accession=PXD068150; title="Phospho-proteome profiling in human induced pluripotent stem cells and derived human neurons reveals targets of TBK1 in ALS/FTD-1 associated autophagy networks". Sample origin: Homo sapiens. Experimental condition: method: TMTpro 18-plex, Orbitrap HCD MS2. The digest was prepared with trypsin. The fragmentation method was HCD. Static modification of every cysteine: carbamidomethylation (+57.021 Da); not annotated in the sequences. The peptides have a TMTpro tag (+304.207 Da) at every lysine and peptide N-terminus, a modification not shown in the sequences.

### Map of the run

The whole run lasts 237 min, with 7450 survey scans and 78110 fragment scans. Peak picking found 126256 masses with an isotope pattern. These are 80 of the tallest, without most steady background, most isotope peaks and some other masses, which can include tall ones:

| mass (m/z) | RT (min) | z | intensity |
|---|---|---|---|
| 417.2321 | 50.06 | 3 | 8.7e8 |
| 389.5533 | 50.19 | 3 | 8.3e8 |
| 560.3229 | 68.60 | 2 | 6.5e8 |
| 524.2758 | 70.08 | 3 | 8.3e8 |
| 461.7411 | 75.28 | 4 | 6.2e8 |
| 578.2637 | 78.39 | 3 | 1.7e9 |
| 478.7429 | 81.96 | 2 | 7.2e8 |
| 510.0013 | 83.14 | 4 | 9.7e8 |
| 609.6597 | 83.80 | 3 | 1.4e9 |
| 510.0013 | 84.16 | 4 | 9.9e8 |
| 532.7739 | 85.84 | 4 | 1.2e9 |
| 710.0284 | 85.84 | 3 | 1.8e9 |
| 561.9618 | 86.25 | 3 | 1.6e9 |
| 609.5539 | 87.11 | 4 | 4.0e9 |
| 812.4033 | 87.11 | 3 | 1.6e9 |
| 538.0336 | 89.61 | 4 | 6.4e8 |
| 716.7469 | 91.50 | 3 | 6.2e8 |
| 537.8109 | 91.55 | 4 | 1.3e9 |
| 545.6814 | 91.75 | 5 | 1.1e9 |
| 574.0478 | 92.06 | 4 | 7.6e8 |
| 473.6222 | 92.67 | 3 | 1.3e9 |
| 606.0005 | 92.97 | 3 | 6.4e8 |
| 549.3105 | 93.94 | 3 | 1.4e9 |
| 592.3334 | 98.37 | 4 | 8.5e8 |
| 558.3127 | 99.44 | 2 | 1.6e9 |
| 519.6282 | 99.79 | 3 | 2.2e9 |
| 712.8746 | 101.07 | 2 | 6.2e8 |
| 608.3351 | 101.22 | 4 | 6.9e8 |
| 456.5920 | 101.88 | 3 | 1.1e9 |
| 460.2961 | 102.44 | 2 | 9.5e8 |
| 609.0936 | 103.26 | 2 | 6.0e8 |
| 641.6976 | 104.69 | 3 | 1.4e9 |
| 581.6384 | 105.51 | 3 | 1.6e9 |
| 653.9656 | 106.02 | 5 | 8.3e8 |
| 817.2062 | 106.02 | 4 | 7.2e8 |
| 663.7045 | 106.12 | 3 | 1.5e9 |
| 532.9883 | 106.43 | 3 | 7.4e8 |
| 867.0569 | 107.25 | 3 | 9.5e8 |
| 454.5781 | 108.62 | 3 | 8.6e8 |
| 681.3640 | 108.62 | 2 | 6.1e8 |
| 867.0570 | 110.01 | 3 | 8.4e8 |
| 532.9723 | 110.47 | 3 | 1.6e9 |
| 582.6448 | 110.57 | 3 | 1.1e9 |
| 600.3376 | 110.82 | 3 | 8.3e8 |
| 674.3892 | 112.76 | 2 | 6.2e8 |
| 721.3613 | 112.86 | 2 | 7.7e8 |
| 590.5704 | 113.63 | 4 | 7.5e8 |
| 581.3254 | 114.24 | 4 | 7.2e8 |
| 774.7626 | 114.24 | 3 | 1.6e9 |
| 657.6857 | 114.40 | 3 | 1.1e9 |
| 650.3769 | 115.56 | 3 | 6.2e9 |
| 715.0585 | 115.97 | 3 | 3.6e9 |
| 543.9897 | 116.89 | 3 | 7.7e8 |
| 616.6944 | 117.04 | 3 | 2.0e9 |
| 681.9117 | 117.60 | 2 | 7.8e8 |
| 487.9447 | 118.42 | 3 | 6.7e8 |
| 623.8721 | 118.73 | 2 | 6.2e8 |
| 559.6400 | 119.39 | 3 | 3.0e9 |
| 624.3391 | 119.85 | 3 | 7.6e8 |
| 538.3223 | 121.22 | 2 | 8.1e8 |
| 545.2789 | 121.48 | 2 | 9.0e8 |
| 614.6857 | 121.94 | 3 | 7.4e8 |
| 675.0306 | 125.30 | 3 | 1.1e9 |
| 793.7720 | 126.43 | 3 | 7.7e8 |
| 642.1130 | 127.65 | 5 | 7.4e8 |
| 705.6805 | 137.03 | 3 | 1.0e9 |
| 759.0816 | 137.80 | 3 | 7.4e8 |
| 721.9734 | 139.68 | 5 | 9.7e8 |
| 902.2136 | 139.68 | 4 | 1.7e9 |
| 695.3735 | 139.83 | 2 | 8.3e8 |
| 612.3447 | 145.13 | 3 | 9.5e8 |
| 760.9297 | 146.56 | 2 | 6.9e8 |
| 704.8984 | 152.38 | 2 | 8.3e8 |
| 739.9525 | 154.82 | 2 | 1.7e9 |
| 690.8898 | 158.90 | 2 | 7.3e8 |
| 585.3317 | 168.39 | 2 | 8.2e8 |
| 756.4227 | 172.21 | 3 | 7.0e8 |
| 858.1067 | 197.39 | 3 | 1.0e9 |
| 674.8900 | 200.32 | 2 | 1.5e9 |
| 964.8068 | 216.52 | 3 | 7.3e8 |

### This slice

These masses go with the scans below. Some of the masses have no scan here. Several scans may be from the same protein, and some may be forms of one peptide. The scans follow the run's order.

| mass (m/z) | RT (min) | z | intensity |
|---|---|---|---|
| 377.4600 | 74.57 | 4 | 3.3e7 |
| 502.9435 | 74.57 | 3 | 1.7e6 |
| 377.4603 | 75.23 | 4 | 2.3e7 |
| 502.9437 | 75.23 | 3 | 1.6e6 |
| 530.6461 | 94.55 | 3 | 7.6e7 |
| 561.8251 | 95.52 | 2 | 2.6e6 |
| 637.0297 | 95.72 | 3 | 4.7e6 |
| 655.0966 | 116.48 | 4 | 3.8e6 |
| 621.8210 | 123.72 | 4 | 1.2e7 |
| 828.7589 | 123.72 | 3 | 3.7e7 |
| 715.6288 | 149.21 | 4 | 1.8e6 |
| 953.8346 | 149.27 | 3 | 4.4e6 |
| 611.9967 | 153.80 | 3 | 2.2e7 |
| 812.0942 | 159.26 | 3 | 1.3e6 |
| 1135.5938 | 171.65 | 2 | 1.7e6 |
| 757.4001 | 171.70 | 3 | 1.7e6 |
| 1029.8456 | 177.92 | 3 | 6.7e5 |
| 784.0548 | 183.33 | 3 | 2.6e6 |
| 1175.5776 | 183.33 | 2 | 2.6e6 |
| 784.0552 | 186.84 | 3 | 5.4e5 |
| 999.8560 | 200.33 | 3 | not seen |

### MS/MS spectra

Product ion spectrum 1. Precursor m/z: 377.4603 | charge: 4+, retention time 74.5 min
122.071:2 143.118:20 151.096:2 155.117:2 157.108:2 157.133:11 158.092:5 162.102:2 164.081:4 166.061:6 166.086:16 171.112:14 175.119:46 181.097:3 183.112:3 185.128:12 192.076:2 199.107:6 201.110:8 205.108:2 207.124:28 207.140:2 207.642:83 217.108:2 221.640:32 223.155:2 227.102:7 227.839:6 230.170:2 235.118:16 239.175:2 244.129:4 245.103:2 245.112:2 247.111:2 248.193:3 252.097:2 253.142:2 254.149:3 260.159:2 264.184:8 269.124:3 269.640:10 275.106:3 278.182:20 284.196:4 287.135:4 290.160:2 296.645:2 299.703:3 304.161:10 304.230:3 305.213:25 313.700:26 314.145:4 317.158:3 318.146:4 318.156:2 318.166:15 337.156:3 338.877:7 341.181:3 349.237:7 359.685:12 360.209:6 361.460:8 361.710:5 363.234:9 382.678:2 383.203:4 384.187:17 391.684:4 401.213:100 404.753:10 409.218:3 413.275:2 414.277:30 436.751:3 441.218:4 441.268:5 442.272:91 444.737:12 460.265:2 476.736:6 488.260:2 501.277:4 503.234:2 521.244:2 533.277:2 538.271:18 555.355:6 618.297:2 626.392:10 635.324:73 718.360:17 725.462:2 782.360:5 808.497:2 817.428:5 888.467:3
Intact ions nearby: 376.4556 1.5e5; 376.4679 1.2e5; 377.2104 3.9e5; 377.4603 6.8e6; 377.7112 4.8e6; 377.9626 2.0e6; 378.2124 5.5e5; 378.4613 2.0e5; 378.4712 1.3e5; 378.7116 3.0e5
Ions assigned: [(175.119, "y(1)"), (304.161, "y(2)"), (401.213, "y(3)"), (201.110, "y(3)^2"), (538.271, "y(4)"), (269.640, "y(4)^2"), (635.324, "y(5)"), (318.166, "y(5)^2"), (782.360, "y(6)"), (391.684, "y(6)^2"), (441.218, "y(7)^2"), (476.736, "y(8)^2"), (533.277, "y(9)^2"), (442.272, "b(1)"), (221.640, "b(1)^2"), (555.355, "b(2)"), (278.182, "b(2)^2"), (626.392, "b(3)"), (313.700, "b(3)^2"), (725.462, "b(4)"), (363.234, "b(4)^2"), (436.751, "b(5)^2"), (157.108, "y(1)-H2O"), (158.092, "y(1)-NH3"), (287.135, "y(2)-NH3"), (383.203, "y(3)-H2O"), (384.187, "y(3)-NH3"), (521.244, "y(4)-NH3"), (618.297, "y(5)-NH3"), (718.360, "y(6)-CH4SO"), (359.685, "y(6)-CH4SO^2"), (382.678, "y(6)-H2O^2"), (817.428, "y(7)-CH4SO"), (409.218, "y(7)-CH4SO^2"), (888.467, "y(8)-CH4SO"), (444.737, "y(8)-CH4SO^2"), (501.277, "y(9)-CH4SO^2"), (808.497, "b(5)-CH4SO"), (414.277, "a(1)"), (361.460, "p-CH4SO^4"), (143.118, "internal-AV-CO"), (157.133, "internal-LA-CO"), (171.112, "internal-AV"), (185.128, "internal-LA"), (199.107, "internal-PE-CO"), (207.124, "internal-PH-CO"), (227.102, "internal-PE"), (235.118, "internal-PH"), (247.111, "internal-VM(+15.99)"), (284.196, "internal-LAV"), (318.146, "internal-AVM(+15.99)"), (305.213, "tag ion"), (361.710, "p-CH4SO^4 M+1")]
ID: HLAVM(+15.99)PHPER
Conf.: 0.99
Runners-up: none found
Source protein: Phosphoribosylformylglycinamidine synthase (PFAS, O15067)

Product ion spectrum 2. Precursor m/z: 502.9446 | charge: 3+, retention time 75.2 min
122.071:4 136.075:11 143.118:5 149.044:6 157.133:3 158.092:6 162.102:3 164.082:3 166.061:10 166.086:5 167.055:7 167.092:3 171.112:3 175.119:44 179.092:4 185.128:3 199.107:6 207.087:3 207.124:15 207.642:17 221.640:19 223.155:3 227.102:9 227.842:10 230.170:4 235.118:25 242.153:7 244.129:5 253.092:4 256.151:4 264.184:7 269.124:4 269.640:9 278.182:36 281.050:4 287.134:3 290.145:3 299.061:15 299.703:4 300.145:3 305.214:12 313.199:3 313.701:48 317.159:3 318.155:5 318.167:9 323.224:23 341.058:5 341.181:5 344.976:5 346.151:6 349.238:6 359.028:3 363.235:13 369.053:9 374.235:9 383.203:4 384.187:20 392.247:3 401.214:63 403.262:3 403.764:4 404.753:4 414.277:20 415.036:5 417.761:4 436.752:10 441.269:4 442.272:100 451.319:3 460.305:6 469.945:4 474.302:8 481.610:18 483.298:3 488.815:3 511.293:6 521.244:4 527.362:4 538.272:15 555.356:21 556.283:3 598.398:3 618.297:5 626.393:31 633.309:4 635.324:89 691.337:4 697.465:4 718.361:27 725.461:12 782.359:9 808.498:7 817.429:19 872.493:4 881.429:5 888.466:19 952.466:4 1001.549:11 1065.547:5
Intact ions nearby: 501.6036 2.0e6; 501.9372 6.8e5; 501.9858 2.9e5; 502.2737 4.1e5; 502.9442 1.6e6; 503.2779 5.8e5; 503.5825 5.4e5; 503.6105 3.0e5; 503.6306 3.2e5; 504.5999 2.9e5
The same neutral mass as scan 1, in a different charge state. Recurring here: scan 1's b(5)^2, y(1), y(3), y(4), y(4)^2, y(5), y(5)^2 and y(6).
Ions assigned: [(175.119, "y(1)"), (401.214, "y(3)"), (538.272, "y(4)"), (269.640, "y(4)^2"), (635.324, "y(5)"), (318.167, "y(5)^2"), (782.359, "y(6)"), (881.429, "y(7)"), (952.466, "y(8)"), (1065.547, "y(9)"), (442.272, "b(1)"), (221.640, "b(1)^2"), (555.356, "b(2)"), (278.182, "b(2)^2"), (626.393, "b(3)"), (313.701, "b(3)^2"), (725.461, "b(4)"), (363.235, "b(4)^2"), (872.493, "b(5)"), (436.752, "b(5)^2"), (158.092, "y(1)-NH3"), (287.134, "y(2)-NH3"), (383.203, "y(3)-H2O"), (384.187, "y(3)-NH3"), (521.244, "y(4)-NH3"), (618.297, "y(5)-NH3"), (718.361, "y(6)-CH4SO"), (817.429, "y(7)-CH4SO"), (888.466, "y(8)-CH4SO"), (1001.549, "y(9)-CH4SO"), (808.498, "b(5)-CH4SO"), (414.277, "a(1)"), (527.362, "a(2)"), (598.398, "a(3)"), (697.465, "a(4)"), (481.610, "p-CH4SO^3"), (143.118, "internal-AV-CO"), (157.133, "internal-LA-CO"), (171.112, "internal-AV"), (185.128, "internal-LA"), (199.107, "internal-PE-CO"), (207.124, "internal-PH-CO"), (227.102, "internal-PE"), (235.118, "internal-PH"), (305.214, "tag ion")]
ID: HLAVM(+15.99)PHPER
Conf.: 0.99
Runners-up: none found
Source protein: Phosphoribosylformylglycinamidine synthase (PFAS, O15067)

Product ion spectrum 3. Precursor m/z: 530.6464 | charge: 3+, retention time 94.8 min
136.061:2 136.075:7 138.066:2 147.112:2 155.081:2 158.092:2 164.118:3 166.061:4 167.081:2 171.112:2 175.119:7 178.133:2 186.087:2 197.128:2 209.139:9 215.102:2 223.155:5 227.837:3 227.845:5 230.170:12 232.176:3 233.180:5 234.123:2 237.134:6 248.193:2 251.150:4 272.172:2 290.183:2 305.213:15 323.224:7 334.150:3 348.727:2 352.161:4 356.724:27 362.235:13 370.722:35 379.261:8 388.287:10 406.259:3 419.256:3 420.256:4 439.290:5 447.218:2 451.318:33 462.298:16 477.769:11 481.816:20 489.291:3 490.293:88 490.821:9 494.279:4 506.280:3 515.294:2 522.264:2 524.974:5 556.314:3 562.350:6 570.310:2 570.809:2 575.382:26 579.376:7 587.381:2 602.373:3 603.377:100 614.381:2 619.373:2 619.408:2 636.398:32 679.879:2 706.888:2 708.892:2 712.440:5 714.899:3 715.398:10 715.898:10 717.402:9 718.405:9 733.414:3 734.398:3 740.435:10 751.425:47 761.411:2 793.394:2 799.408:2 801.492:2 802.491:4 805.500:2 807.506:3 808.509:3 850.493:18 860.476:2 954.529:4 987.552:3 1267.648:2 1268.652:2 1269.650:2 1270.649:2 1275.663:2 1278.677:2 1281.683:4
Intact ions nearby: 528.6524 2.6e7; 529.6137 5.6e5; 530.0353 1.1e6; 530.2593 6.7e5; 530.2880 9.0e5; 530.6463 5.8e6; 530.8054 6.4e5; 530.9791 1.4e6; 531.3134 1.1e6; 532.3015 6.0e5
Ions assigned: [(451.318, "y(1)"), (579.376, "y(2)"), (636.398, "y(3)"), (751.425, "y(4)"), (850.493, "y(5)"), (987.552, "y(6)"), (494.279, "y(6)^2"), (362.235, "b(1)"), (490.293, "b(2)"), (603.377, "b(3)"), (740.435, "b(4)"), (370.722, "b(4)^2"), (420.256, "b(5)^2"), (954.529, "b(6)"), (477.769, "b(6)^2"), (506.280, "b(7)^2"), (570.310, "b(8)^2"), (562.350, "y(2)-NH3"), (619.373, "y(3)-NH3"), (733.414, "y(4)-H2O"), (734.398, "y(4)-NH3"), (462.298, "a(2)"), (575.382, "a(3)"), (712.440, "a(4)"), (524.974, "p-NH3^3"), (158.092, "internal-GQ-CO"), (186.087, "internal-GQ"), (209.139, "internal-HV-CO"), (215.102, "internal-VD"), (223.155, "internal-LH-CO"), (237.134, "internal-HV"), (251.150, "internal-LH"), (352.161, "internal-HVD"), (305.213, "tag ion"), (570.809, "b(8)^2 M+1")]
ID: GQLHVDGQK
Conf.: 0.99
Runners-up: none found
Source protein: Phosphoribosylformylglycinamidine synthase (PFAS, O15067)

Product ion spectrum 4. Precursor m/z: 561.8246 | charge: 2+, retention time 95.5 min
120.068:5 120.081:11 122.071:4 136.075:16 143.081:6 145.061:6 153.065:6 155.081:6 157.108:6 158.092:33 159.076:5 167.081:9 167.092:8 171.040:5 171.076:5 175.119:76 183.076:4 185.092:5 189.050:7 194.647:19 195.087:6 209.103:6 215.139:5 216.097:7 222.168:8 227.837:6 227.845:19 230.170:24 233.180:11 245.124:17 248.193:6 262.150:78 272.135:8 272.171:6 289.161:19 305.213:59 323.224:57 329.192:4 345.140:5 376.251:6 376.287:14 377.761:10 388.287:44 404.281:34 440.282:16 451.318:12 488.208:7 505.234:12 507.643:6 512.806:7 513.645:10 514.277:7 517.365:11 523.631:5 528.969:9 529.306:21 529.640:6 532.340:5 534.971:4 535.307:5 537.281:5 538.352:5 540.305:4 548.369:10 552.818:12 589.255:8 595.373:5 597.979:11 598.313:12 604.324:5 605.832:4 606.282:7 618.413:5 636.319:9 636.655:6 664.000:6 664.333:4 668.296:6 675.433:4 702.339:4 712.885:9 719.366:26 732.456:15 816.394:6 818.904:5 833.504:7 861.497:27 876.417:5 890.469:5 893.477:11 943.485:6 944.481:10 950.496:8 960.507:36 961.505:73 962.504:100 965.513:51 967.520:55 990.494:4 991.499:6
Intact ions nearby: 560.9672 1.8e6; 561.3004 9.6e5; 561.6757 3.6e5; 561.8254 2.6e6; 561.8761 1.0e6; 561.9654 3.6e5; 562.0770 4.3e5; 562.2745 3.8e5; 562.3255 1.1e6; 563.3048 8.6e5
Ions assigned: [(175.119, "y(1)"), (262.150, "y(2)"), (505.234, "y(5)"), (606.282, "y(6)"), (719.366, "y(7)"), (404.281, "b(1)"), (517.365, "b(2)"), (618.413, "b(3)"), (675.433, "b(4)"), (732.456, "b(5)"), (861.497, "b(6)"), (157.108, "y(1)-H2O"), (158.092, "y(1)-NH3"), (245.124, "y(2)-NH3"), (216.097, "y(4)-NH3^2"), (488.208, "y(5)-NH3"), (589.255, "y(6)-NH3"), (702.339, "y(7)-NH3"), (376.287, "a(1)"), (833.504, "a(6)"), (552.818, "p-H2O^2"), (345.140, "internal-TGGE"), (305.213, "tag ion")]
ID: VLTGGESR
Conf.: 0.99
Runners-up: none found
Source protein: Protein NYNRIN (NYNRIN, Q9P2P1)

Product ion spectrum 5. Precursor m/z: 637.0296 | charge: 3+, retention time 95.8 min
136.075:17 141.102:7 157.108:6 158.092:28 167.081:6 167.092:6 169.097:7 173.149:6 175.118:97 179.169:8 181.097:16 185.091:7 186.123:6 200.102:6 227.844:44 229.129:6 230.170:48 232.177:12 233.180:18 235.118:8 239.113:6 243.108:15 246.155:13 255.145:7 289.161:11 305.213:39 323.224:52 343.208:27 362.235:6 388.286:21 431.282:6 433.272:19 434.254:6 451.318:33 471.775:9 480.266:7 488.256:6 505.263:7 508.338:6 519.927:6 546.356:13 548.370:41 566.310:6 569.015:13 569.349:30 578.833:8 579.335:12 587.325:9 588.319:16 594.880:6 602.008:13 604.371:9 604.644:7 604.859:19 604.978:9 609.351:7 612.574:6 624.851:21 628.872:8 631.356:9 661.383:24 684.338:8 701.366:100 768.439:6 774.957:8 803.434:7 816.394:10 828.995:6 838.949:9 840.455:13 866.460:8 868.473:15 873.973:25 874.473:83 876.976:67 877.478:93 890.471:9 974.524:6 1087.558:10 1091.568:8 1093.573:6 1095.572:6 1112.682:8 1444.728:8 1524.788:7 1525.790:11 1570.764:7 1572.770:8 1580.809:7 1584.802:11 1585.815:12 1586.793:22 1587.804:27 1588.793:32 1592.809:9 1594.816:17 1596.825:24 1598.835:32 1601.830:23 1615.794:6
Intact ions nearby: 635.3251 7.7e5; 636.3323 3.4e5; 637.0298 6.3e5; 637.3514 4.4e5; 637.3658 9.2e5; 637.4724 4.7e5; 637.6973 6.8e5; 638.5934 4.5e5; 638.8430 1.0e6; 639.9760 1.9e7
Ions assigned: [(175.118, "y(1)"), (246.155, "y(2)"), (488.256, "y(4)"), (587.325, "y(5)"), (701.366, "y(6)"), (816.394, "y(7)"), (624.851, "y(8)^2"), (362.235, "b(1)"), (433.272, "b(2)"), (546.356, "b(3)"), (661.383, "b(4)"), (604.859, "b(6)^2"), (768.439, "b(9)^2"), (157.108, "y(1)-H2O"), (158.092, "y(1)-NH3"), (229.129, "y(2)-NH3"), (684.338, "y(6)-NH3"), (631.356, "p-NH3^3"), (305.213, "tag ion")]
ID: GAIDKDNVNQAR
Conf.: 0.99
Runners-up: none found
Source protein: Paraneoplastic antigen Ma1 (PNMA1, Q8ND90)

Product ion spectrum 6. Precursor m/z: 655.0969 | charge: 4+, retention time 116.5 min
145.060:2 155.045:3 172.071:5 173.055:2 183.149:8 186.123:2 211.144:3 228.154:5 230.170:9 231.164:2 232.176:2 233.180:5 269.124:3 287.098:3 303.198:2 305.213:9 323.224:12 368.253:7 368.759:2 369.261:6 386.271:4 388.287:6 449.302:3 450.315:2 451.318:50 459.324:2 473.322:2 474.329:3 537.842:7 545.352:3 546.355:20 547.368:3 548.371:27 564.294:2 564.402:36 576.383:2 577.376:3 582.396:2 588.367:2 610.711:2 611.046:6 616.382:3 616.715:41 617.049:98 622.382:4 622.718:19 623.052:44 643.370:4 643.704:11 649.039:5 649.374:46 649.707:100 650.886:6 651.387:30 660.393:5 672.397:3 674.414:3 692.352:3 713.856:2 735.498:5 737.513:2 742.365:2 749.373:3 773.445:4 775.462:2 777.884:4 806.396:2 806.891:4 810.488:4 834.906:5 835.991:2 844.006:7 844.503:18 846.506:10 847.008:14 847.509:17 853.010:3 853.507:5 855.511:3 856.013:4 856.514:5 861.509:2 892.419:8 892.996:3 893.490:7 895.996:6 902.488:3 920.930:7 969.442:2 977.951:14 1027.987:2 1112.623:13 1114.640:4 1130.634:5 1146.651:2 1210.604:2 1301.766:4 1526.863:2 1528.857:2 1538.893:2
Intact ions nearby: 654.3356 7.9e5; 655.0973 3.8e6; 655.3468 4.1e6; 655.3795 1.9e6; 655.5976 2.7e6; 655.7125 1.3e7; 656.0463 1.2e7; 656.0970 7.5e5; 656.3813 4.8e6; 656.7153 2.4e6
Ions assigned: [(451.318, "y(1)"), (564.402, "y(2)"), (713.856, "b(10)^2"), (742.365, "b(11)^2"), (777.884, "b(12)^2"), (806.396, "b(13)^2"), (834.906, "b(14)^2"), (892.419, "b(15)^2"), (920.930, "b(16)^2"), (977.951, "b(17)^2"), (969.442, "b(17)-NH3^2"), (305.213, "tag ion"), (806.891, "b(13)^2 M+1")]
ID: GNPICSLHDQGAGGN(+0.98)GNVLK
Conf.: 0.85
Runners-up: none found
Source protein: Phosphoribosylformylglycinamidine synthase (PFAS, O15067)

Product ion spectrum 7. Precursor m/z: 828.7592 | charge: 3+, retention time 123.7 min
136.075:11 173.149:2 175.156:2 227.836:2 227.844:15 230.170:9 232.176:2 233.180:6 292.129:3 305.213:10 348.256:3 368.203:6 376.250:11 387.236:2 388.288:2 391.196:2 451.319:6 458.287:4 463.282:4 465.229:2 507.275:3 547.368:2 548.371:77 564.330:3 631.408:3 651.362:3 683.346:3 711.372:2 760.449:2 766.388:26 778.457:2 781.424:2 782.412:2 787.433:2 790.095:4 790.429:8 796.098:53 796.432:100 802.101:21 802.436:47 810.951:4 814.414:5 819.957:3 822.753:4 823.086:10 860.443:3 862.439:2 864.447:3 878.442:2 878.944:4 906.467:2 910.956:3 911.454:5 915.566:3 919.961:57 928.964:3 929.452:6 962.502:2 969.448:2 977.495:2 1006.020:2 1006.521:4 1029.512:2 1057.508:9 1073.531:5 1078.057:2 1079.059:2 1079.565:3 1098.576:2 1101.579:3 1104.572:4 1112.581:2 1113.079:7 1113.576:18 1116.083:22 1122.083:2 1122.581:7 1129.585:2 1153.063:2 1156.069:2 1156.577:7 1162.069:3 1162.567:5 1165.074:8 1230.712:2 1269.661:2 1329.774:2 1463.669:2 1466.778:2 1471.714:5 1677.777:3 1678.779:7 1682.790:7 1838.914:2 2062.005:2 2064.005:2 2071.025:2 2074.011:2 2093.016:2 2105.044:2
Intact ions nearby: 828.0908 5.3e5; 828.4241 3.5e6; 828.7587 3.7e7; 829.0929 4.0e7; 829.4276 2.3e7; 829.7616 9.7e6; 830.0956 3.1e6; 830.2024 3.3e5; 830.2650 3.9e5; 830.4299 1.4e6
Ions assigned: [(451.319, "y(1)"), (548.371, "y(2)"), (507.275, "y(5)^2"), (376.250, "b(1)"), (463.282, "b(2)"), (564.330, "b(3)"), (651.362, "b(4)"), (766.388, "b(5)"), (929.452, "b(6)"), (1057.508, "b(7)"), (1156.577, "b(8)"), (1269.661, "b(9)"), (1471.714, "b(11)"), (814.414, "b(12)^2"), (878.442, "b(13)^2"), (631.408, "y(3)-H3PO4"), (711.372, "y(3)-H2O"), (915.566, "y(5)-H3PO4"), (458.287, "y(5)-H3PO4^2"), (1230.712, "y(8)-H3PO4"), (1329.774, "y(9)-H3PO4"), (810.951, "y(11)-H3PO4^2"), (962.502, "y(14)-H3PO4^2"), (1006.020, "y(15)-H3PO4^2"), (1838.914, "b(14)-H3PO4"), (919.961, "b(14)-H3PO4^2"), (348.256, "a(1)"), (1029.512, "a(7)"), (796.098, "p-H3PO4^3"), (822.753, "p-H2O^3"), (823.086, "p-NH3^3"), (292.129, "internal-YQ"), (391.196, "internal-YQV"), (136.075, "Imm-Y"), (305.213, "tag ion"), (796.432, "p-H3PO4^3 M+1"), (878.944, "b(13)^2 M+1"), (1006.521, "y(15)-H3PO4^2 M+1")]
ID: ASTSDYQVISDRQT(+79.97)PK
Conf.: 0.99
Runners-up: none found
Source protein: Nucleoporin NUP35 (NUP35, Q8NFH5)

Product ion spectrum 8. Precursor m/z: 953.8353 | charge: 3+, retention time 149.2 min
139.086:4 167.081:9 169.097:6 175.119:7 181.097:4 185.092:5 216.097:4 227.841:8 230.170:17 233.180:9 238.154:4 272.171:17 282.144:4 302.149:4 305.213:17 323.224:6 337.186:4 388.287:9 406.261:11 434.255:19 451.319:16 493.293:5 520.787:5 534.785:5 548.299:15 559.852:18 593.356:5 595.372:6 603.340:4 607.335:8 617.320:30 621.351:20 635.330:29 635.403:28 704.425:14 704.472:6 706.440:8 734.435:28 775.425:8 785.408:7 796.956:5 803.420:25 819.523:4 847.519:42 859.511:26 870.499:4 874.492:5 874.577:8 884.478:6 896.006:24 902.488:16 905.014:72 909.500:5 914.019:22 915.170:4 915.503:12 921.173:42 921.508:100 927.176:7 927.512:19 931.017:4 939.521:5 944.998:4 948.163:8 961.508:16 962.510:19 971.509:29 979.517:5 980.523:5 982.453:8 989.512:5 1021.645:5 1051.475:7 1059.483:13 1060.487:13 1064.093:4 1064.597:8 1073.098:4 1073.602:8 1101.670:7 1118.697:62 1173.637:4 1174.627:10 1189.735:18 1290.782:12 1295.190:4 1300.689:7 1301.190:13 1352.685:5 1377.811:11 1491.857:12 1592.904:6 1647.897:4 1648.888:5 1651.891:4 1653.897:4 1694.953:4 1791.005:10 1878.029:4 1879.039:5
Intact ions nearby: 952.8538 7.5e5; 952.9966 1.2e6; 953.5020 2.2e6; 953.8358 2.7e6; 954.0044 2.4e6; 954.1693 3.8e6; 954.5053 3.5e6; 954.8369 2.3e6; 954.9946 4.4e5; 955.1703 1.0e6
Ions assigned: [(175.119, "y(1)"), (272.171, "y(2)"), (704.472, "y(3)"), (874.577, "y(5)"), (1021.645, "y(6)"), (1118.697, "y(7)"), (559.852, "y(7)^2"), (1189.735, "y(8)"), (595.372, "y(8)^2"), (1290.782, "y(9)"), (1377.811, "y(10)"), (1491.857, "y(11)"), (1592.904, "y(12)"), (796.956, "y(12)^2"), (1791.005, "y(14)"), (896.006, "y(14)^2"), (434.255, "b(1)"), (548.299, "b(2)"), (635.330, "b(3)"), (803.420, "b(5)"), (902.488, "b(6)"), (1101.670, "y(7)-NH3"), (1064.093, "y(18)-H3PO4^2"), (617.320, "b(3)-H2O"), (785.408, "b(5)-H2O"), (884.478, "b(6)-H2O"), (971.509, "b(7)-H3PO4"), (1051.475, "b(7)-H2O"), (406.261, "a(1)"), (607.335, "a(3)"), (775.425, "a(5)"), (874.492, "a(6)"), (921.173, "p-H3PO4^3"), (948.163, "p-NH3^3"), (302.149, "internal-PFG"), (305.213, "tag ion"), (921.508, "p-H3PO4^3 M+1"), (1064.597, "y(18)-H3PO4^2 M+1")]
ID: ENSPAVS(+79.97)PTTNSTAPFGLKPR
Conf.: 0.80
Runners-up: ENS(+79.97)PAVSPTTNSTAPFGLKPR 0.15
Too few site-determining ions to place the modification firmly.
Source protein: Leucine-rich repeat and calponin homology domain-containing protein 1 (LRCH1, Q9Y2L9)

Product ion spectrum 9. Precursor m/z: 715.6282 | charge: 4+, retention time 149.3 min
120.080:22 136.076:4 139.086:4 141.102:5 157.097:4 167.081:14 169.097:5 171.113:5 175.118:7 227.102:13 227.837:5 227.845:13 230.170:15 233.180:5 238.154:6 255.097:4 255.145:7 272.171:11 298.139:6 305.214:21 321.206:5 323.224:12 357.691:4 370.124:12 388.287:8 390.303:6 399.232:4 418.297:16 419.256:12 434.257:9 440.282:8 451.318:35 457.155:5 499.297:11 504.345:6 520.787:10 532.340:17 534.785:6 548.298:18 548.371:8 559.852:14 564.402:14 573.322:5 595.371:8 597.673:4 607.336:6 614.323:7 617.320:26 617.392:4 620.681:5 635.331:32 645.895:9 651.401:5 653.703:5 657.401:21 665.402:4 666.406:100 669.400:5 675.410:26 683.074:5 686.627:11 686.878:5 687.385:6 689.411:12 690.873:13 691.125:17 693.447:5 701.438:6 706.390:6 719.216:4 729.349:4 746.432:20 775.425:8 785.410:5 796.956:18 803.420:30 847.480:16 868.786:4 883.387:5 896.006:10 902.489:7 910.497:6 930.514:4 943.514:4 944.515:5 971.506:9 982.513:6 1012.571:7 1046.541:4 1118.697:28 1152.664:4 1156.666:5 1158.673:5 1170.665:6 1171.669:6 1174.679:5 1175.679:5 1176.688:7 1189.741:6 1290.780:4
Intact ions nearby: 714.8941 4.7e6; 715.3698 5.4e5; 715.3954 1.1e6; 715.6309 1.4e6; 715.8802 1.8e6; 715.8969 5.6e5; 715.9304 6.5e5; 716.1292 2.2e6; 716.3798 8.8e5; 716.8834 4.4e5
Ions assigned: [(175.118, "y(1)"), (272.171, "y(2)"), (1118.697, "y(7)"), (559.852, "y(7)^2"), (1189.741, "y(8)"), (595.371, "y(8)^2"), (1290.780, "y(9)"), (645.895, "y(9)^2"), (689.411, "y(10)^2"), (746.432, "y(11)^2"), (796.956, "y(12)^2"), (847.480, "y(13)^2"), (896.006, "y(14)^2"), (597.673, "y(14)^3"), (434.257, "b(1)"), (548.298, "b(2)"), (635.331, "b(3)"), (803.420, "b(5)"), (902.489, "b(6)"), (255.145, "y(2)-NH3"), (930.514, "y(15)-H3PO4^2"), (617.320, "b(3)-H2O"), (785.410, "b(5)-H2O"), (971.506, "b(7)-H3PO4"), (607.336, "a(3)"), (775.425, "a(5)"), (691.125, "p-H3PO4^4"), (120.080, "Imm-F"), (305.214, "tag ion")]
ID: ENSPAVS(+79.97)PTTNSTAPFGLKPR
Conf.: 0.99
Runners-up: none found
Source protein: Leucine-rich repeat and calponin homology domain-containing protein 1 (LRCH1, Q9Y2L9)

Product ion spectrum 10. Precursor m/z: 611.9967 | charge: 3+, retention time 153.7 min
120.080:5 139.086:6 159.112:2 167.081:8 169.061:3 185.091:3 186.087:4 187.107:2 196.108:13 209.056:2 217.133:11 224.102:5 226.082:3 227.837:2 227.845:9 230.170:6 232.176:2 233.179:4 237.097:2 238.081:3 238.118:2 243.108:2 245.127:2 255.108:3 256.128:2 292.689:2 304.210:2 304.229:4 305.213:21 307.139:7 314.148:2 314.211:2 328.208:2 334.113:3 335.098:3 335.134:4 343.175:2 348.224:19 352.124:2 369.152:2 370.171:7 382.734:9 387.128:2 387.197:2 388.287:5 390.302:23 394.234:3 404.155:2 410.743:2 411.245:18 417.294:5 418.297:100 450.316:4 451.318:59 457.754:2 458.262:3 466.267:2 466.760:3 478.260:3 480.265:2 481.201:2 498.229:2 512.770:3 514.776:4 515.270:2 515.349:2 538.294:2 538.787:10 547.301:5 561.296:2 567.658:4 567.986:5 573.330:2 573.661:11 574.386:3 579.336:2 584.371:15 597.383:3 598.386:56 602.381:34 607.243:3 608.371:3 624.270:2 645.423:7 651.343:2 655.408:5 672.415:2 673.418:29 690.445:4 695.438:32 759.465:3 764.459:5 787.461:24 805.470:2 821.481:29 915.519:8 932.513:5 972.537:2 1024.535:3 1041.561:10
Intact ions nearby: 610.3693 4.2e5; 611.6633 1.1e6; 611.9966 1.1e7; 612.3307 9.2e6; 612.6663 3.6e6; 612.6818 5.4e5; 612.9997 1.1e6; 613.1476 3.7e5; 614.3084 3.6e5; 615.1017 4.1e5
Ions assigned: [(451.318, "y(1)"), (598.386, "y(2)"), (695.438, "y(3)"), (348.224, "y(3)^2"), (418.297, "b(1)"), (515.349, "b(2)"), (602.381, "b(3)"), (673.418, "b(4)"), (787.461, "b(5)"), (915.519, "b(6)"), (972.537, "b(7)"), (764.459, "y(4)-H3PO4"), (382.734, "y(4)-H3PO4^2"), (821.481, "y(5)-H3PO4"), (411.245, "y(5)-H3PO4^2"), (584.371, "b(3)-H2O"), (655.408, "b(4)-H2O"), (1041.561, "b(8)-H3PO4"), (390.302, "a(1)"), (574.386, "a(3)"), (645.423, "a(4)"), (759.465, "a(5)"), (579.336, "p-H3PO4^3"), (167.081, "internal-PS-H2O"), (185.091, "internal-PS"), (186.087, "internal-AN"), (217.133, "internal-PF-CO"), (238.118, "internal-PSA-H2O"), (243.108, "internal-NQ"), (245.127, "internal-PF"), (256.128, "internal-PSA"), (370.171, "internal-PSAN"), (498.229, "internal-PSANQ"), (120.080, "Imm-F"), (305.213, "tag ion")]
ID: LPSANQGS(+79.97)PFK
Conf.: 0.99
Runners-up: none found
Source protein: N-acetyltransferase ESCO2 (ESCO2, Q56NI9)

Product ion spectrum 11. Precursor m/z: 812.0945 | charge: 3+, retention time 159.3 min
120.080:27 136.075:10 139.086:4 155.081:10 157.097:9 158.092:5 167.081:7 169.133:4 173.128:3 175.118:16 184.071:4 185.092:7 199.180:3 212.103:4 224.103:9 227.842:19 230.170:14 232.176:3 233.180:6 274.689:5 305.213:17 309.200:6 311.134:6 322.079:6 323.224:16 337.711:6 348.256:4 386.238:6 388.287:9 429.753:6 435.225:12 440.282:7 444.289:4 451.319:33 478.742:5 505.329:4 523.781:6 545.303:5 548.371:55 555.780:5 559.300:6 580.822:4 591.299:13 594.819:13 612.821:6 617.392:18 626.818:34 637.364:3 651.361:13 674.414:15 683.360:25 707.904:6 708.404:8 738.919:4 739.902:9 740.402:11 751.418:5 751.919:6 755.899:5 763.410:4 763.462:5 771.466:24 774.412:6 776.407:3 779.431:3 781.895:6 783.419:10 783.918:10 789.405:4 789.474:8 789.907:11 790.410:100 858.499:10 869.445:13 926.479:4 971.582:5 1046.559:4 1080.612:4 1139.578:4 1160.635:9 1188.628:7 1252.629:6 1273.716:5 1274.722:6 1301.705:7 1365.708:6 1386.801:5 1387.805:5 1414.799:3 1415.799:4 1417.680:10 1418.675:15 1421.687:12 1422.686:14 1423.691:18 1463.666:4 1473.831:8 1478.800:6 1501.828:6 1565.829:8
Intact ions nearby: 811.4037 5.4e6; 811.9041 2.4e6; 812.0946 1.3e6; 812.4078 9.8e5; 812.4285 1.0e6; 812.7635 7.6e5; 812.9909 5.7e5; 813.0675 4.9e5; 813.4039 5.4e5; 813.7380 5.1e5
Ions assigned: [(451.319, "y(1)"), (548.371, "y(2)"), (274.689, "y(2)^2"), (869.445, "y(5)"), (435.225, "y(5)^2"), (478.742, "y(6)^2"), (555.780, "b(6)^2"), (591.299, "b(7)^2"), (1252.629, "b(8)"), (626.818, "b(8)^2"), (1365.708, "b(9)"), (683.360, "b(9)^2"), (1478.800, "b(10)"), (739.902, "b(10)^2"), (1565.829, "b(11)"), (783.419, "b(11)^2"), (617.392, "y(3)-H3PO4"), (309.200, "y(3)-H3PO4^2"), (674.414, "y(4)-H3PO4"), (337.711, "y(4)-H3PO4^2"), (771.466, "y(5)-H3PO4"), (386.238, "y(5)-H3PO4^2"), (858.499, "y(6)-H3PO4"), (429.753, "y(6)-H3PO4^2"), (971.582, "y(7)-H3PO4"), (1046.559, "b(6)-CH4SO"), (1188.628, "b(8)-CH4SO"), (1414.799, "b(10)-CH4SO"), (1501.828, "b(11)-CH4SO"), (774.412, "b(11)-H2O^2"), (779.431, "p-H3PO4^3"), (322.079, "internal-PGS(+79.97)"), (120.080, "Imm-F"), (305.213, "tag ion"), (740.402, "b(10)^2 M+1"), (783.918, "b(11)^2 M+1"), (1415.799, "b(10)-CH4SO M+1")]
ID: RPM(+15.99)EFEAALLSPGS(+79.97)PK
Conf.: 0.99
Runners-up: none found
Source protein: Akirin-1 (AKIRIN1, Q9H9L7)

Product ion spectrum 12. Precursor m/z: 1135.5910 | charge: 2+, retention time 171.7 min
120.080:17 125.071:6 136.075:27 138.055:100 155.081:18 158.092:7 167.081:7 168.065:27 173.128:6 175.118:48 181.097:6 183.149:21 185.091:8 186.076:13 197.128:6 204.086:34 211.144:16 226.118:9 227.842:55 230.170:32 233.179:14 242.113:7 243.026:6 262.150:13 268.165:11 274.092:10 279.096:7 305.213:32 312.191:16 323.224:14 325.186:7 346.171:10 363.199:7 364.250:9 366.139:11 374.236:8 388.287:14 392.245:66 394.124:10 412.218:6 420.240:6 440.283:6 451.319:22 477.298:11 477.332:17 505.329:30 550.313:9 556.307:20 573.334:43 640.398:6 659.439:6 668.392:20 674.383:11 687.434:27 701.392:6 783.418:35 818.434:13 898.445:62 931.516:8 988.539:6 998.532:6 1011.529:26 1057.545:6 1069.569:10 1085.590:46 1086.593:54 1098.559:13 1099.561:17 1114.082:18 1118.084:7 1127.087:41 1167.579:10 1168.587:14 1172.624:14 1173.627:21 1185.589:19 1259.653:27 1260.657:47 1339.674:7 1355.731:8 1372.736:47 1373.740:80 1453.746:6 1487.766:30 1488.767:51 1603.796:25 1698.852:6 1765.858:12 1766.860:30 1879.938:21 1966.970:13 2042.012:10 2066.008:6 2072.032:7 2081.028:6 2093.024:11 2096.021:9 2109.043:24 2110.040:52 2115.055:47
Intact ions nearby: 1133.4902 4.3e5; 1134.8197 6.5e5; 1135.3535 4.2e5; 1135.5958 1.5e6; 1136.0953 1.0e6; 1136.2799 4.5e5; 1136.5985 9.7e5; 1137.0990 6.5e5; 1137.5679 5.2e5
Ions assigned: [(175.118, "y(1)"), (262.150, "y(2)"), (363.199, "y(3)"), (573.334, "y(5)"), (674.383, "y(6)"), (818.434, "y(8)"), (931.516, "y(9)"), (988.539, "y(10)"), (1085.590, "y(11)"), (1172.624, "y(12)"), (1259.653, "y(13)"), (1372.736, "y(14)"), (1487.766, "y(15)"), (1765.858, "y(17)"), (392.245, "b(1)"), (505.329, "b(2)"), (668.392, "b(3)"), (783.418, "b(4)"), (898.445, "b(5)"), (1011.529, "b(6)"), (1098.559, "b(7)"), (1185.589, "b(8)"), (1339.674, "b(10)"), (158.092, "y(1)-NH3"), (346.171, "y(3)-NH3"), (556.307, "y(5)-NH3"), (1167.579, "b(8)-H2O"), (364.250, "a(1)"), (477.332, "a(2)"), (640.398, "a(3)"), (1127.087, "p-NH3^2"), (242.113, "internal-SPG"), (268.165, "internal-PGL"), (312.191, "internal-TPL"), (325.186, "internal-PGLG"), (394.124, "internal-YDD"), (412.218, "internal-PGLGS"), (136.075, "Imm-Y"), (305.213, "tag ion"), (1086.593, "y(11) M+1"), (1099.561, "b(7) M+1"), (1488.767, "y(15) M+1")]
ID: SIYDDISSPGLGSTPLTSR
Conf.: 0.99
Runners-up: none found
Source protein: Nucleoporin NUP35 (NUP35, Q8NFH5)

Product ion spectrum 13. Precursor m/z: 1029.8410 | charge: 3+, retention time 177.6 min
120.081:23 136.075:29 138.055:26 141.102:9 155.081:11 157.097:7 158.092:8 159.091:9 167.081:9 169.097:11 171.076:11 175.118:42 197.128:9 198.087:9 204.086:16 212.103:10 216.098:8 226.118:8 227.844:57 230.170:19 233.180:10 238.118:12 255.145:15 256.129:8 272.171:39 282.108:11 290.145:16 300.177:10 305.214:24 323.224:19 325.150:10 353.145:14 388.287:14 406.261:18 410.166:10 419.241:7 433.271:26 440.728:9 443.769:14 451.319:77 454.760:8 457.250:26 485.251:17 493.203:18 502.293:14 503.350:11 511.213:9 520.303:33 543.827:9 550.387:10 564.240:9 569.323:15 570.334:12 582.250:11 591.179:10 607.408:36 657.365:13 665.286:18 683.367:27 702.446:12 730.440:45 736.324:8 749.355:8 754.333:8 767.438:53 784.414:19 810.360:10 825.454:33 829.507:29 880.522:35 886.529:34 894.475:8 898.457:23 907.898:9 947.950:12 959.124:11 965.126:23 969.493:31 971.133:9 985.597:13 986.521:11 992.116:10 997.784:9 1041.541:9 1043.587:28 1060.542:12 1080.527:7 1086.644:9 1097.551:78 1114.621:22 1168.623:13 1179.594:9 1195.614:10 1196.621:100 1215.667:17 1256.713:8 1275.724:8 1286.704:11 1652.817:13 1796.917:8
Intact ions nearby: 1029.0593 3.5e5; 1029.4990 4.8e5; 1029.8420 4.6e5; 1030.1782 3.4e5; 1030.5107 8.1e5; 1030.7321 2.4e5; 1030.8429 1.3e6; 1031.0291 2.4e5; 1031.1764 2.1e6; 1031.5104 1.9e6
Ions assigned: [(175.118, "y(1)"), (272.171, "y(2)"), (457.250, "y(4)"), (570.334, "y(5)"), (657.365, "y(6)"), (825.454, "y(8)"), (433.271, "b(1)"), (520.303, "b(2)"), (730.440, "b(4)"), (829.507, "b(5)"), (886.529, "b(6)"), (985.597, "b(7)"), (1086.644, "b(8)"), (158.092, "y(1)-NH3"), (255.145, "y(2)-NH3"), (894.475, "y(9)-H3PO4"), (1041.541, "y(10)-H3PO4"), (502.293, "b(2)-H2O"), (1256.713, "b(10)-H2O"), (702.446, "a(4)"), (198.087, "internal-GTG-H2O"), (216.098, "internal-GTG"), (238.118, "internal-TPG-H2O"), (256.129, "internal-TPG"), (120.081, "Imm-F"), (305.214, "tag ion")]
ID: QSPLVGVTSTPGTGQSM(+15.99)FS(+79.97)PASIGQPR
Conf.: 0.90
Runners-up: none found
Source protein: Nucleoporin NUP35 (NUP35, Q8NFH5)

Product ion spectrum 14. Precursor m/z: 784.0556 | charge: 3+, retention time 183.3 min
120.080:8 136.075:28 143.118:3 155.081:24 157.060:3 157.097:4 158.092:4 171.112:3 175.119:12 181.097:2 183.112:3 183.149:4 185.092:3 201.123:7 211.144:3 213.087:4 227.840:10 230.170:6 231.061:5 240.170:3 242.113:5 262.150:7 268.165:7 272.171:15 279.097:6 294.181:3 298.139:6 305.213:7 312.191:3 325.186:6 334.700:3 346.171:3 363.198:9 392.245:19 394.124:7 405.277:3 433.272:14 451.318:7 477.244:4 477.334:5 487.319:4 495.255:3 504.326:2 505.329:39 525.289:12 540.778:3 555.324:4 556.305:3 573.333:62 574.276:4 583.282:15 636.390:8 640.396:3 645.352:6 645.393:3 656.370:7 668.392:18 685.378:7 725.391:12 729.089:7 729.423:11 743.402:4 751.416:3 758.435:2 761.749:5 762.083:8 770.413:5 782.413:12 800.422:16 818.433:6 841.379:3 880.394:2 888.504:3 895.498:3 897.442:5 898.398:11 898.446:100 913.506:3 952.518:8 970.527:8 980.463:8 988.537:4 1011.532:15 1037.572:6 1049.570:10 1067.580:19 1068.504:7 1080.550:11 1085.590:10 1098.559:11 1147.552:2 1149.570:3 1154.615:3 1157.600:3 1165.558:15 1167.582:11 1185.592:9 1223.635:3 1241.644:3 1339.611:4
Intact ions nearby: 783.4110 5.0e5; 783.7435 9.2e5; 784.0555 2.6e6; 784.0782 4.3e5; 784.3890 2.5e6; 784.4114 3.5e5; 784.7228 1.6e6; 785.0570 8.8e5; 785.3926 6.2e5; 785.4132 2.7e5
Compared with scan 12, this peptide measures about 79.98 Da heavier. Shared peaks include that scan's b(5), b(6), b(7), b(8), y(1), y(2), y(3) and y(5). Moved by the same mass: scan 12's y(8) to 898.398, y(10) to 1068.504, y(11) to 1165.558, y(13) to 1339.611.
Ions assigned: [(175.119, "y(1)"), (262.150, "y(2)"), (363.198, "y(3)"), (573.333, "y(5)"), (841.379, "y(7)"), (898.398, "y(8)"), (1068.504, "y(10)"), (1165.558, "y(11)"), (583.282, "y(11)^2"), (1339.611, "y(13)"), (392.245, "b(1)"), (505.329, "b(2)"), (668.392, "b(3)"), (898.446, "b(5)"), (1011.532, "b(6)"), (1098.559, "b(7)"), (1185.592, "b(8)"), (158.092, "y(1)-NH3"), (346.171, "y(3)-NH3"), (555.324, "y(5)-H2O"), (556.305, "y(5)-NH3"), (656.370, "y(6)-H3PO4"), (743.402, "y(7)-H3PO4"), (800.422, "y(8)-H3PO4"), (880.394, "y(8)-H2O"), (913.506, "y(9)-H3PO4"), (970.527, "y(10)-H3PO4"), (1067.580, "y(11)-H3PO4"), (1147.552, "y(11)-H2O"), (574.276, "y(11)-H2O^2"), (1154.615, "y(12)-H3PO4"), (1241.644, "y(13)-H3PO4"), (487.319, "b(2)-H2O"), (1080.550, "b(7)-H2O"), (1167.582, "b(8)-H2O"), (477.334, "a(2)"), (640.396, "a(3)"), (1157.600, "a(8)"), (143.118, "internal-GL-CO"), (155.081, "internal-PG"), (157.097, "internal-SP-CO"), (171.112, "internal-GL"), (183.112, "internal-IS-H2O"), (183.149, "internal-PL-CO"), (185.092, "internal-SP"), (201.123, "internal-IS"), (211.144, "internal-PL"), (231.061, "internal-DD"), (242.113, "internal-SPG"), (268.165, "internal-PGL"), (279.097, "internal-YD"), (294.181, "internal-PLT-H2O"), (312.191, "internal-PLT"), (325.186, "internal-PGLG"), (394.124, "internal-YDD"), (136.075, "Imm-Y"), (305.213, "tag ion")]
ID: SIYDDISSPGLGST(+79.97)PLTSR
Conf.: 0.95
Runners-up: none found
Source protein: Nucleoporin NUP35 (NUP35, Q8NFH5)

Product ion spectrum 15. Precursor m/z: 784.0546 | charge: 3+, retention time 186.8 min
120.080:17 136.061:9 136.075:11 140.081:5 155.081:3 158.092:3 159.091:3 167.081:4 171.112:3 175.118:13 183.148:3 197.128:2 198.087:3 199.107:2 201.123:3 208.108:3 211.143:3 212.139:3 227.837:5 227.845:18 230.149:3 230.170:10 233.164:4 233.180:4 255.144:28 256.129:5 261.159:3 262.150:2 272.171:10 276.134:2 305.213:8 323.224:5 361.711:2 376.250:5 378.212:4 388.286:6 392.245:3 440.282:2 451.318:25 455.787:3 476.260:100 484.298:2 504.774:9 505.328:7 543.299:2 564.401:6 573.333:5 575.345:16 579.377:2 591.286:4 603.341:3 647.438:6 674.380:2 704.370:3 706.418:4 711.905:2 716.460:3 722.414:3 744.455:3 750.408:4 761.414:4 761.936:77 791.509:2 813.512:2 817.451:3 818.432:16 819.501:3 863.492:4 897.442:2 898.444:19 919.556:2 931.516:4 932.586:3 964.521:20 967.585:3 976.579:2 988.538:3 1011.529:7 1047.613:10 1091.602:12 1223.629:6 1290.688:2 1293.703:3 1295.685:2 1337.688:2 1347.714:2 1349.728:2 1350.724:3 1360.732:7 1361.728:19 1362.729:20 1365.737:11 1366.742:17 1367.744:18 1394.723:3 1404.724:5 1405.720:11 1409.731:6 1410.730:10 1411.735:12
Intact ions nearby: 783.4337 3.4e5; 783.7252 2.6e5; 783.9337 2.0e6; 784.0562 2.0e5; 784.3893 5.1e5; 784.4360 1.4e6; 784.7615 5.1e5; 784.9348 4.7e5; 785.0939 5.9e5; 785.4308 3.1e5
Same precursor as scan 14, but 3 min later. A modification may sit on another residue here, which would move the fragments between the two sites. Recurring here: that scan's b(1), b(2), b(5), b(6), y(1), y(2) and y(5).
Ions assigned: [(175.118, "y(1)"), (262.150, "y(2)"), (573.333, "y(5)"), (674.380, "y(6)"), (761.414, "y(7)"), (818.432, "y(8)"), (931.516, "y(9)"), (988.538, "y(10)"), (543.299, "y(11)^2"), (392.245, "b(1)"), (505.328, "b(2)"), (898.444, "b(5)"), (1011.529, "b(6)"), (158.092, "y(1)-NH3"), (136.075, "Imm-Y"), (305.213, "tag ion")]
ID: SIYDDISS(+79.97)PGLGSTPLTSR
Conf.: 0.75
Runners-up: SIYDDIS(+79.97)SPGLGSTPLTSR 0.15
Too few site-determining ions to place the modification firmly.
Source protein: Nucleoporin NUP35 (NUP35, Q8NFH5)

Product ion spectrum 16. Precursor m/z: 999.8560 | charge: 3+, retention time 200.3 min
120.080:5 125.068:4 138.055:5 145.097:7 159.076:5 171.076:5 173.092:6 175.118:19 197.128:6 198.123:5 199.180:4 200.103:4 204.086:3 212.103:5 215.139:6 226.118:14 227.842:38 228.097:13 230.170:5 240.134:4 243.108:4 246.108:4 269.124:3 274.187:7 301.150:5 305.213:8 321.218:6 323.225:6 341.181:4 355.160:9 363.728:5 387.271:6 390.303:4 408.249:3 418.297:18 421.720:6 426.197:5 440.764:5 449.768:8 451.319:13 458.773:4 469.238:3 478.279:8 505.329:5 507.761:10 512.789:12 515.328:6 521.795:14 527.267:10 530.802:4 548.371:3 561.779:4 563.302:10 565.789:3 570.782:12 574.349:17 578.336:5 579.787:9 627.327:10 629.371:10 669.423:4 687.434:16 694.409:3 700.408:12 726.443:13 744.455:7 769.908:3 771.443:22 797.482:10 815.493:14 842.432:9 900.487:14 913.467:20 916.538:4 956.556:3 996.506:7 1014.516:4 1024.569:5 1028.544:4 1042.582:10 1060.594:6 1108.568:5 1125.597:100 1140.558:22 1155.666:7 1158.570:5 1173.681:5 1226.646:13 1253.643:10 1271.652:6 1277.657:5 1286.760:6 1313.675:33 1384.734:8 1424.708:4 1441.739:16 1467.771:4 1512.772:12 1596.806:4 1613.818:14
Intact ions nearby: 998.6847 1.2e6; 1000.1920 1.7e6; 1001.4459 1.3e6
Ions assigned: [(175.118, "y(1)"), (274.187, "y(2)"), (387.271, "y(3)"), (515.328, "y(4)"), (629.371, "y(5)"), (700.408, "y(6)"), (771.443, "y(7)"), (900.487, "y(8)"), (1028.544, "y(9)"), (1125.597, "y(10)"), (563.302, "y(10)^2"), (1226.646, "y(11)"), (1313.675, "y(12)"), (1441.739, "y(13)"), (1512.772, "y(14)"), (1613.818, "y(15)"), (418.297, "b(1)"), (505.329, "b(2)"), (842.432, "b(5)"), (913.467, "b(6)"), (1014.516, "b(7)"), (1158.570, "b(9)"), (1271.652, "b(10)"), (1384.734, "b(11)"), (1108.568, "y(10)-NH3"), (1424.708, "y(13)-NH3"), (1596.806, "y(15)-NH3"), (574.349, "b(3)-H3PO4"), (687.434, "b(4)-H3PO4"), (744.455, "b(5)-H3PO4"), (815.493, "b(6)-H3PO4"), (916.538, "b(7)-H3PO4"), (996.506, "b(7)-H2O"), (1060.594, "b(9)-H3PO4"), (1140.558, "b(9)-H2O"), (1173.681, "b(10)-H3PO4"), (1253.643, "b(10)-H2O"), (1286.760, "b(11)-H3PO4"), (1467.771, "b(12)-H2O"), (390.303, "a(1)"), (145.097, "internal-AT-CO"), (159.076, "internal-TG"), (173.092, "internal-AT"), (197.128, "internal-IT-H2O"), (198.123, "internal-PQ-CO"), (200.103, "internal-AQ"), (215.139, "internal-IT"), (226.118, "internal-PQ"), (228.097, "internal-TGS-H2O"), (243.108, "internal-NQ"), (246.108, "internal-TGS"), (301.150, "internal-TAQ"), (355.160, "internal-PQE"), (426.197, "internal-PQEA"), (305.213, "tag ion")]
ID: LSS(+79.97)LGATGSLITAQSTPQEAANQLVR
Conf.: 0.98
Runners-up: none found
Source protein: Protein NYNRIN (NYNRIN, Q9P2P1)

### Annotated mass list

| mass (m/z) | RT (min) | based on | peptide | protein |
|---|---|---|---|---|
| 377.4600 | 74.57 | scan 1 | HLAVM(+15.99)PHPER | PFAS |
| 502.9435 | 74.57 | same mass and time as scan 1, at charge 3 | HLAVM(+15.99)PHPER | PFAS |
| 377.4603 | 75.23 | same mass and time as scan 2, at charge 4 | HLAVM(+15.99)PHPER | PFAS |
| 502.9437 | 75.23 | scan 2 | HLAVM(+15.99)PHPER | PFAS |
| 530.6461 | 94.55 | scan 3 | GQLHVDGQK | PFAS |
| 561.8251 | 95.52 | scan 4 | VLTGGESR | NYNRIN |
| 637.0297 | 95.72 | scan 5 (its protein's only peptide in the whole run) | GAIDKDNVNQAR | PNMA1 (rests on one peptide) |
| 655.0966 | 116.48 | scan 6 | GNPICSLHDQGAGGN(+0.98)GNVLK | PFAS |
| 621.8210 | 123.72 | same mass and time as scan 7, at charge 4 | ASTSDYQVISDRQT(+79.97)PK | NUP35 |
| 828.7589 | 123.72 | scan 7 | ASTSDYQVISDRQT(+79.97)PK | NUP35 |
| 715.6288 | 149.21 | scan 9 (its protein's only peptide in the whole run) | ENSPAVS(+79.97)PTTNSTAPFGLKPR | LRCH1 (rests on one peptide) |
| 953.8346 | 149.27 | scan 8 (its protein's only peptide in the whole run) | ENSPAVS(+79.97)PTTNSTAPFGLKPR (site uncertain) | LRCH1 (rests on one peptide) |
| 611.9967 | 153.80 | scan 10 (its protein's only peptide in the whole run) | LPSANQGS(+79.97)PFK | ESCO2 (rests on one peptide) |
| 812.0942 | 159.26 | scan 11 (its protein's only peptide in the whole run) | RPM(+15.99)EFEAALLSPGS(+79.97)PK | AKIRIN1 (rests on one peptide) |
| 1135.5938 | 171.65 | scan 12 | SIYDDISSPGLGSTPLTSR | NUP35 |
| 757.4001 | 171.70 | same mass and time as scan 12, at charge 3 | SIYDDISSPGLGSTPLTSR | NUP35 |
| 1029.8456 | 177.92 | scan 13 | QSPLVGVTSTPGTGQSM(+15.99)FS(+79.97)PASIGQPR | NUP35 |
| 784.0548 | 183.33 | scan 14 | SIYDDISSPGLGST(+79.97)PLTSR | NUP35 |
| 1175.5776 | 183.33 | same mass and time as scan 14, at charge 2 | SIYDDISSPGLGST(+79.97)PLTSR | NUP35 |
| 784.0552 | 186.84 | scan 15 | SIYDDISS(+79.97)PGLGSTPLTSR (site uncertain) | NUP35 |
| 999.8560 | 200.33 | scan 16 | LSS(+79.97)LGATGSLITAQSTPQEAANQLVR | NYNRIN |

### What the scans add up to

- Scans 1, 2, 3 and 6: 3 peptides of Phosphoribosylformylglycinamidine synthase (PFAS, O15067). These scans cover residues 237-245, 508-527 and 1291-1300 of its 1338 residues.
- Scans 4 and 16: 2 peptides of Protein NYNRIN (NYNRIN, Q9P2P1). These scans cover residues 261-286 and 1760-1767 of its 1898 residues.
- Scans 7, 12, 13, 14 and 15: 3 peptides of Nucleoporin NUP35 (NUP35, Q8NFH5). These scans cover residues 93-111, 120-146 and 295-310 of its 326 residues.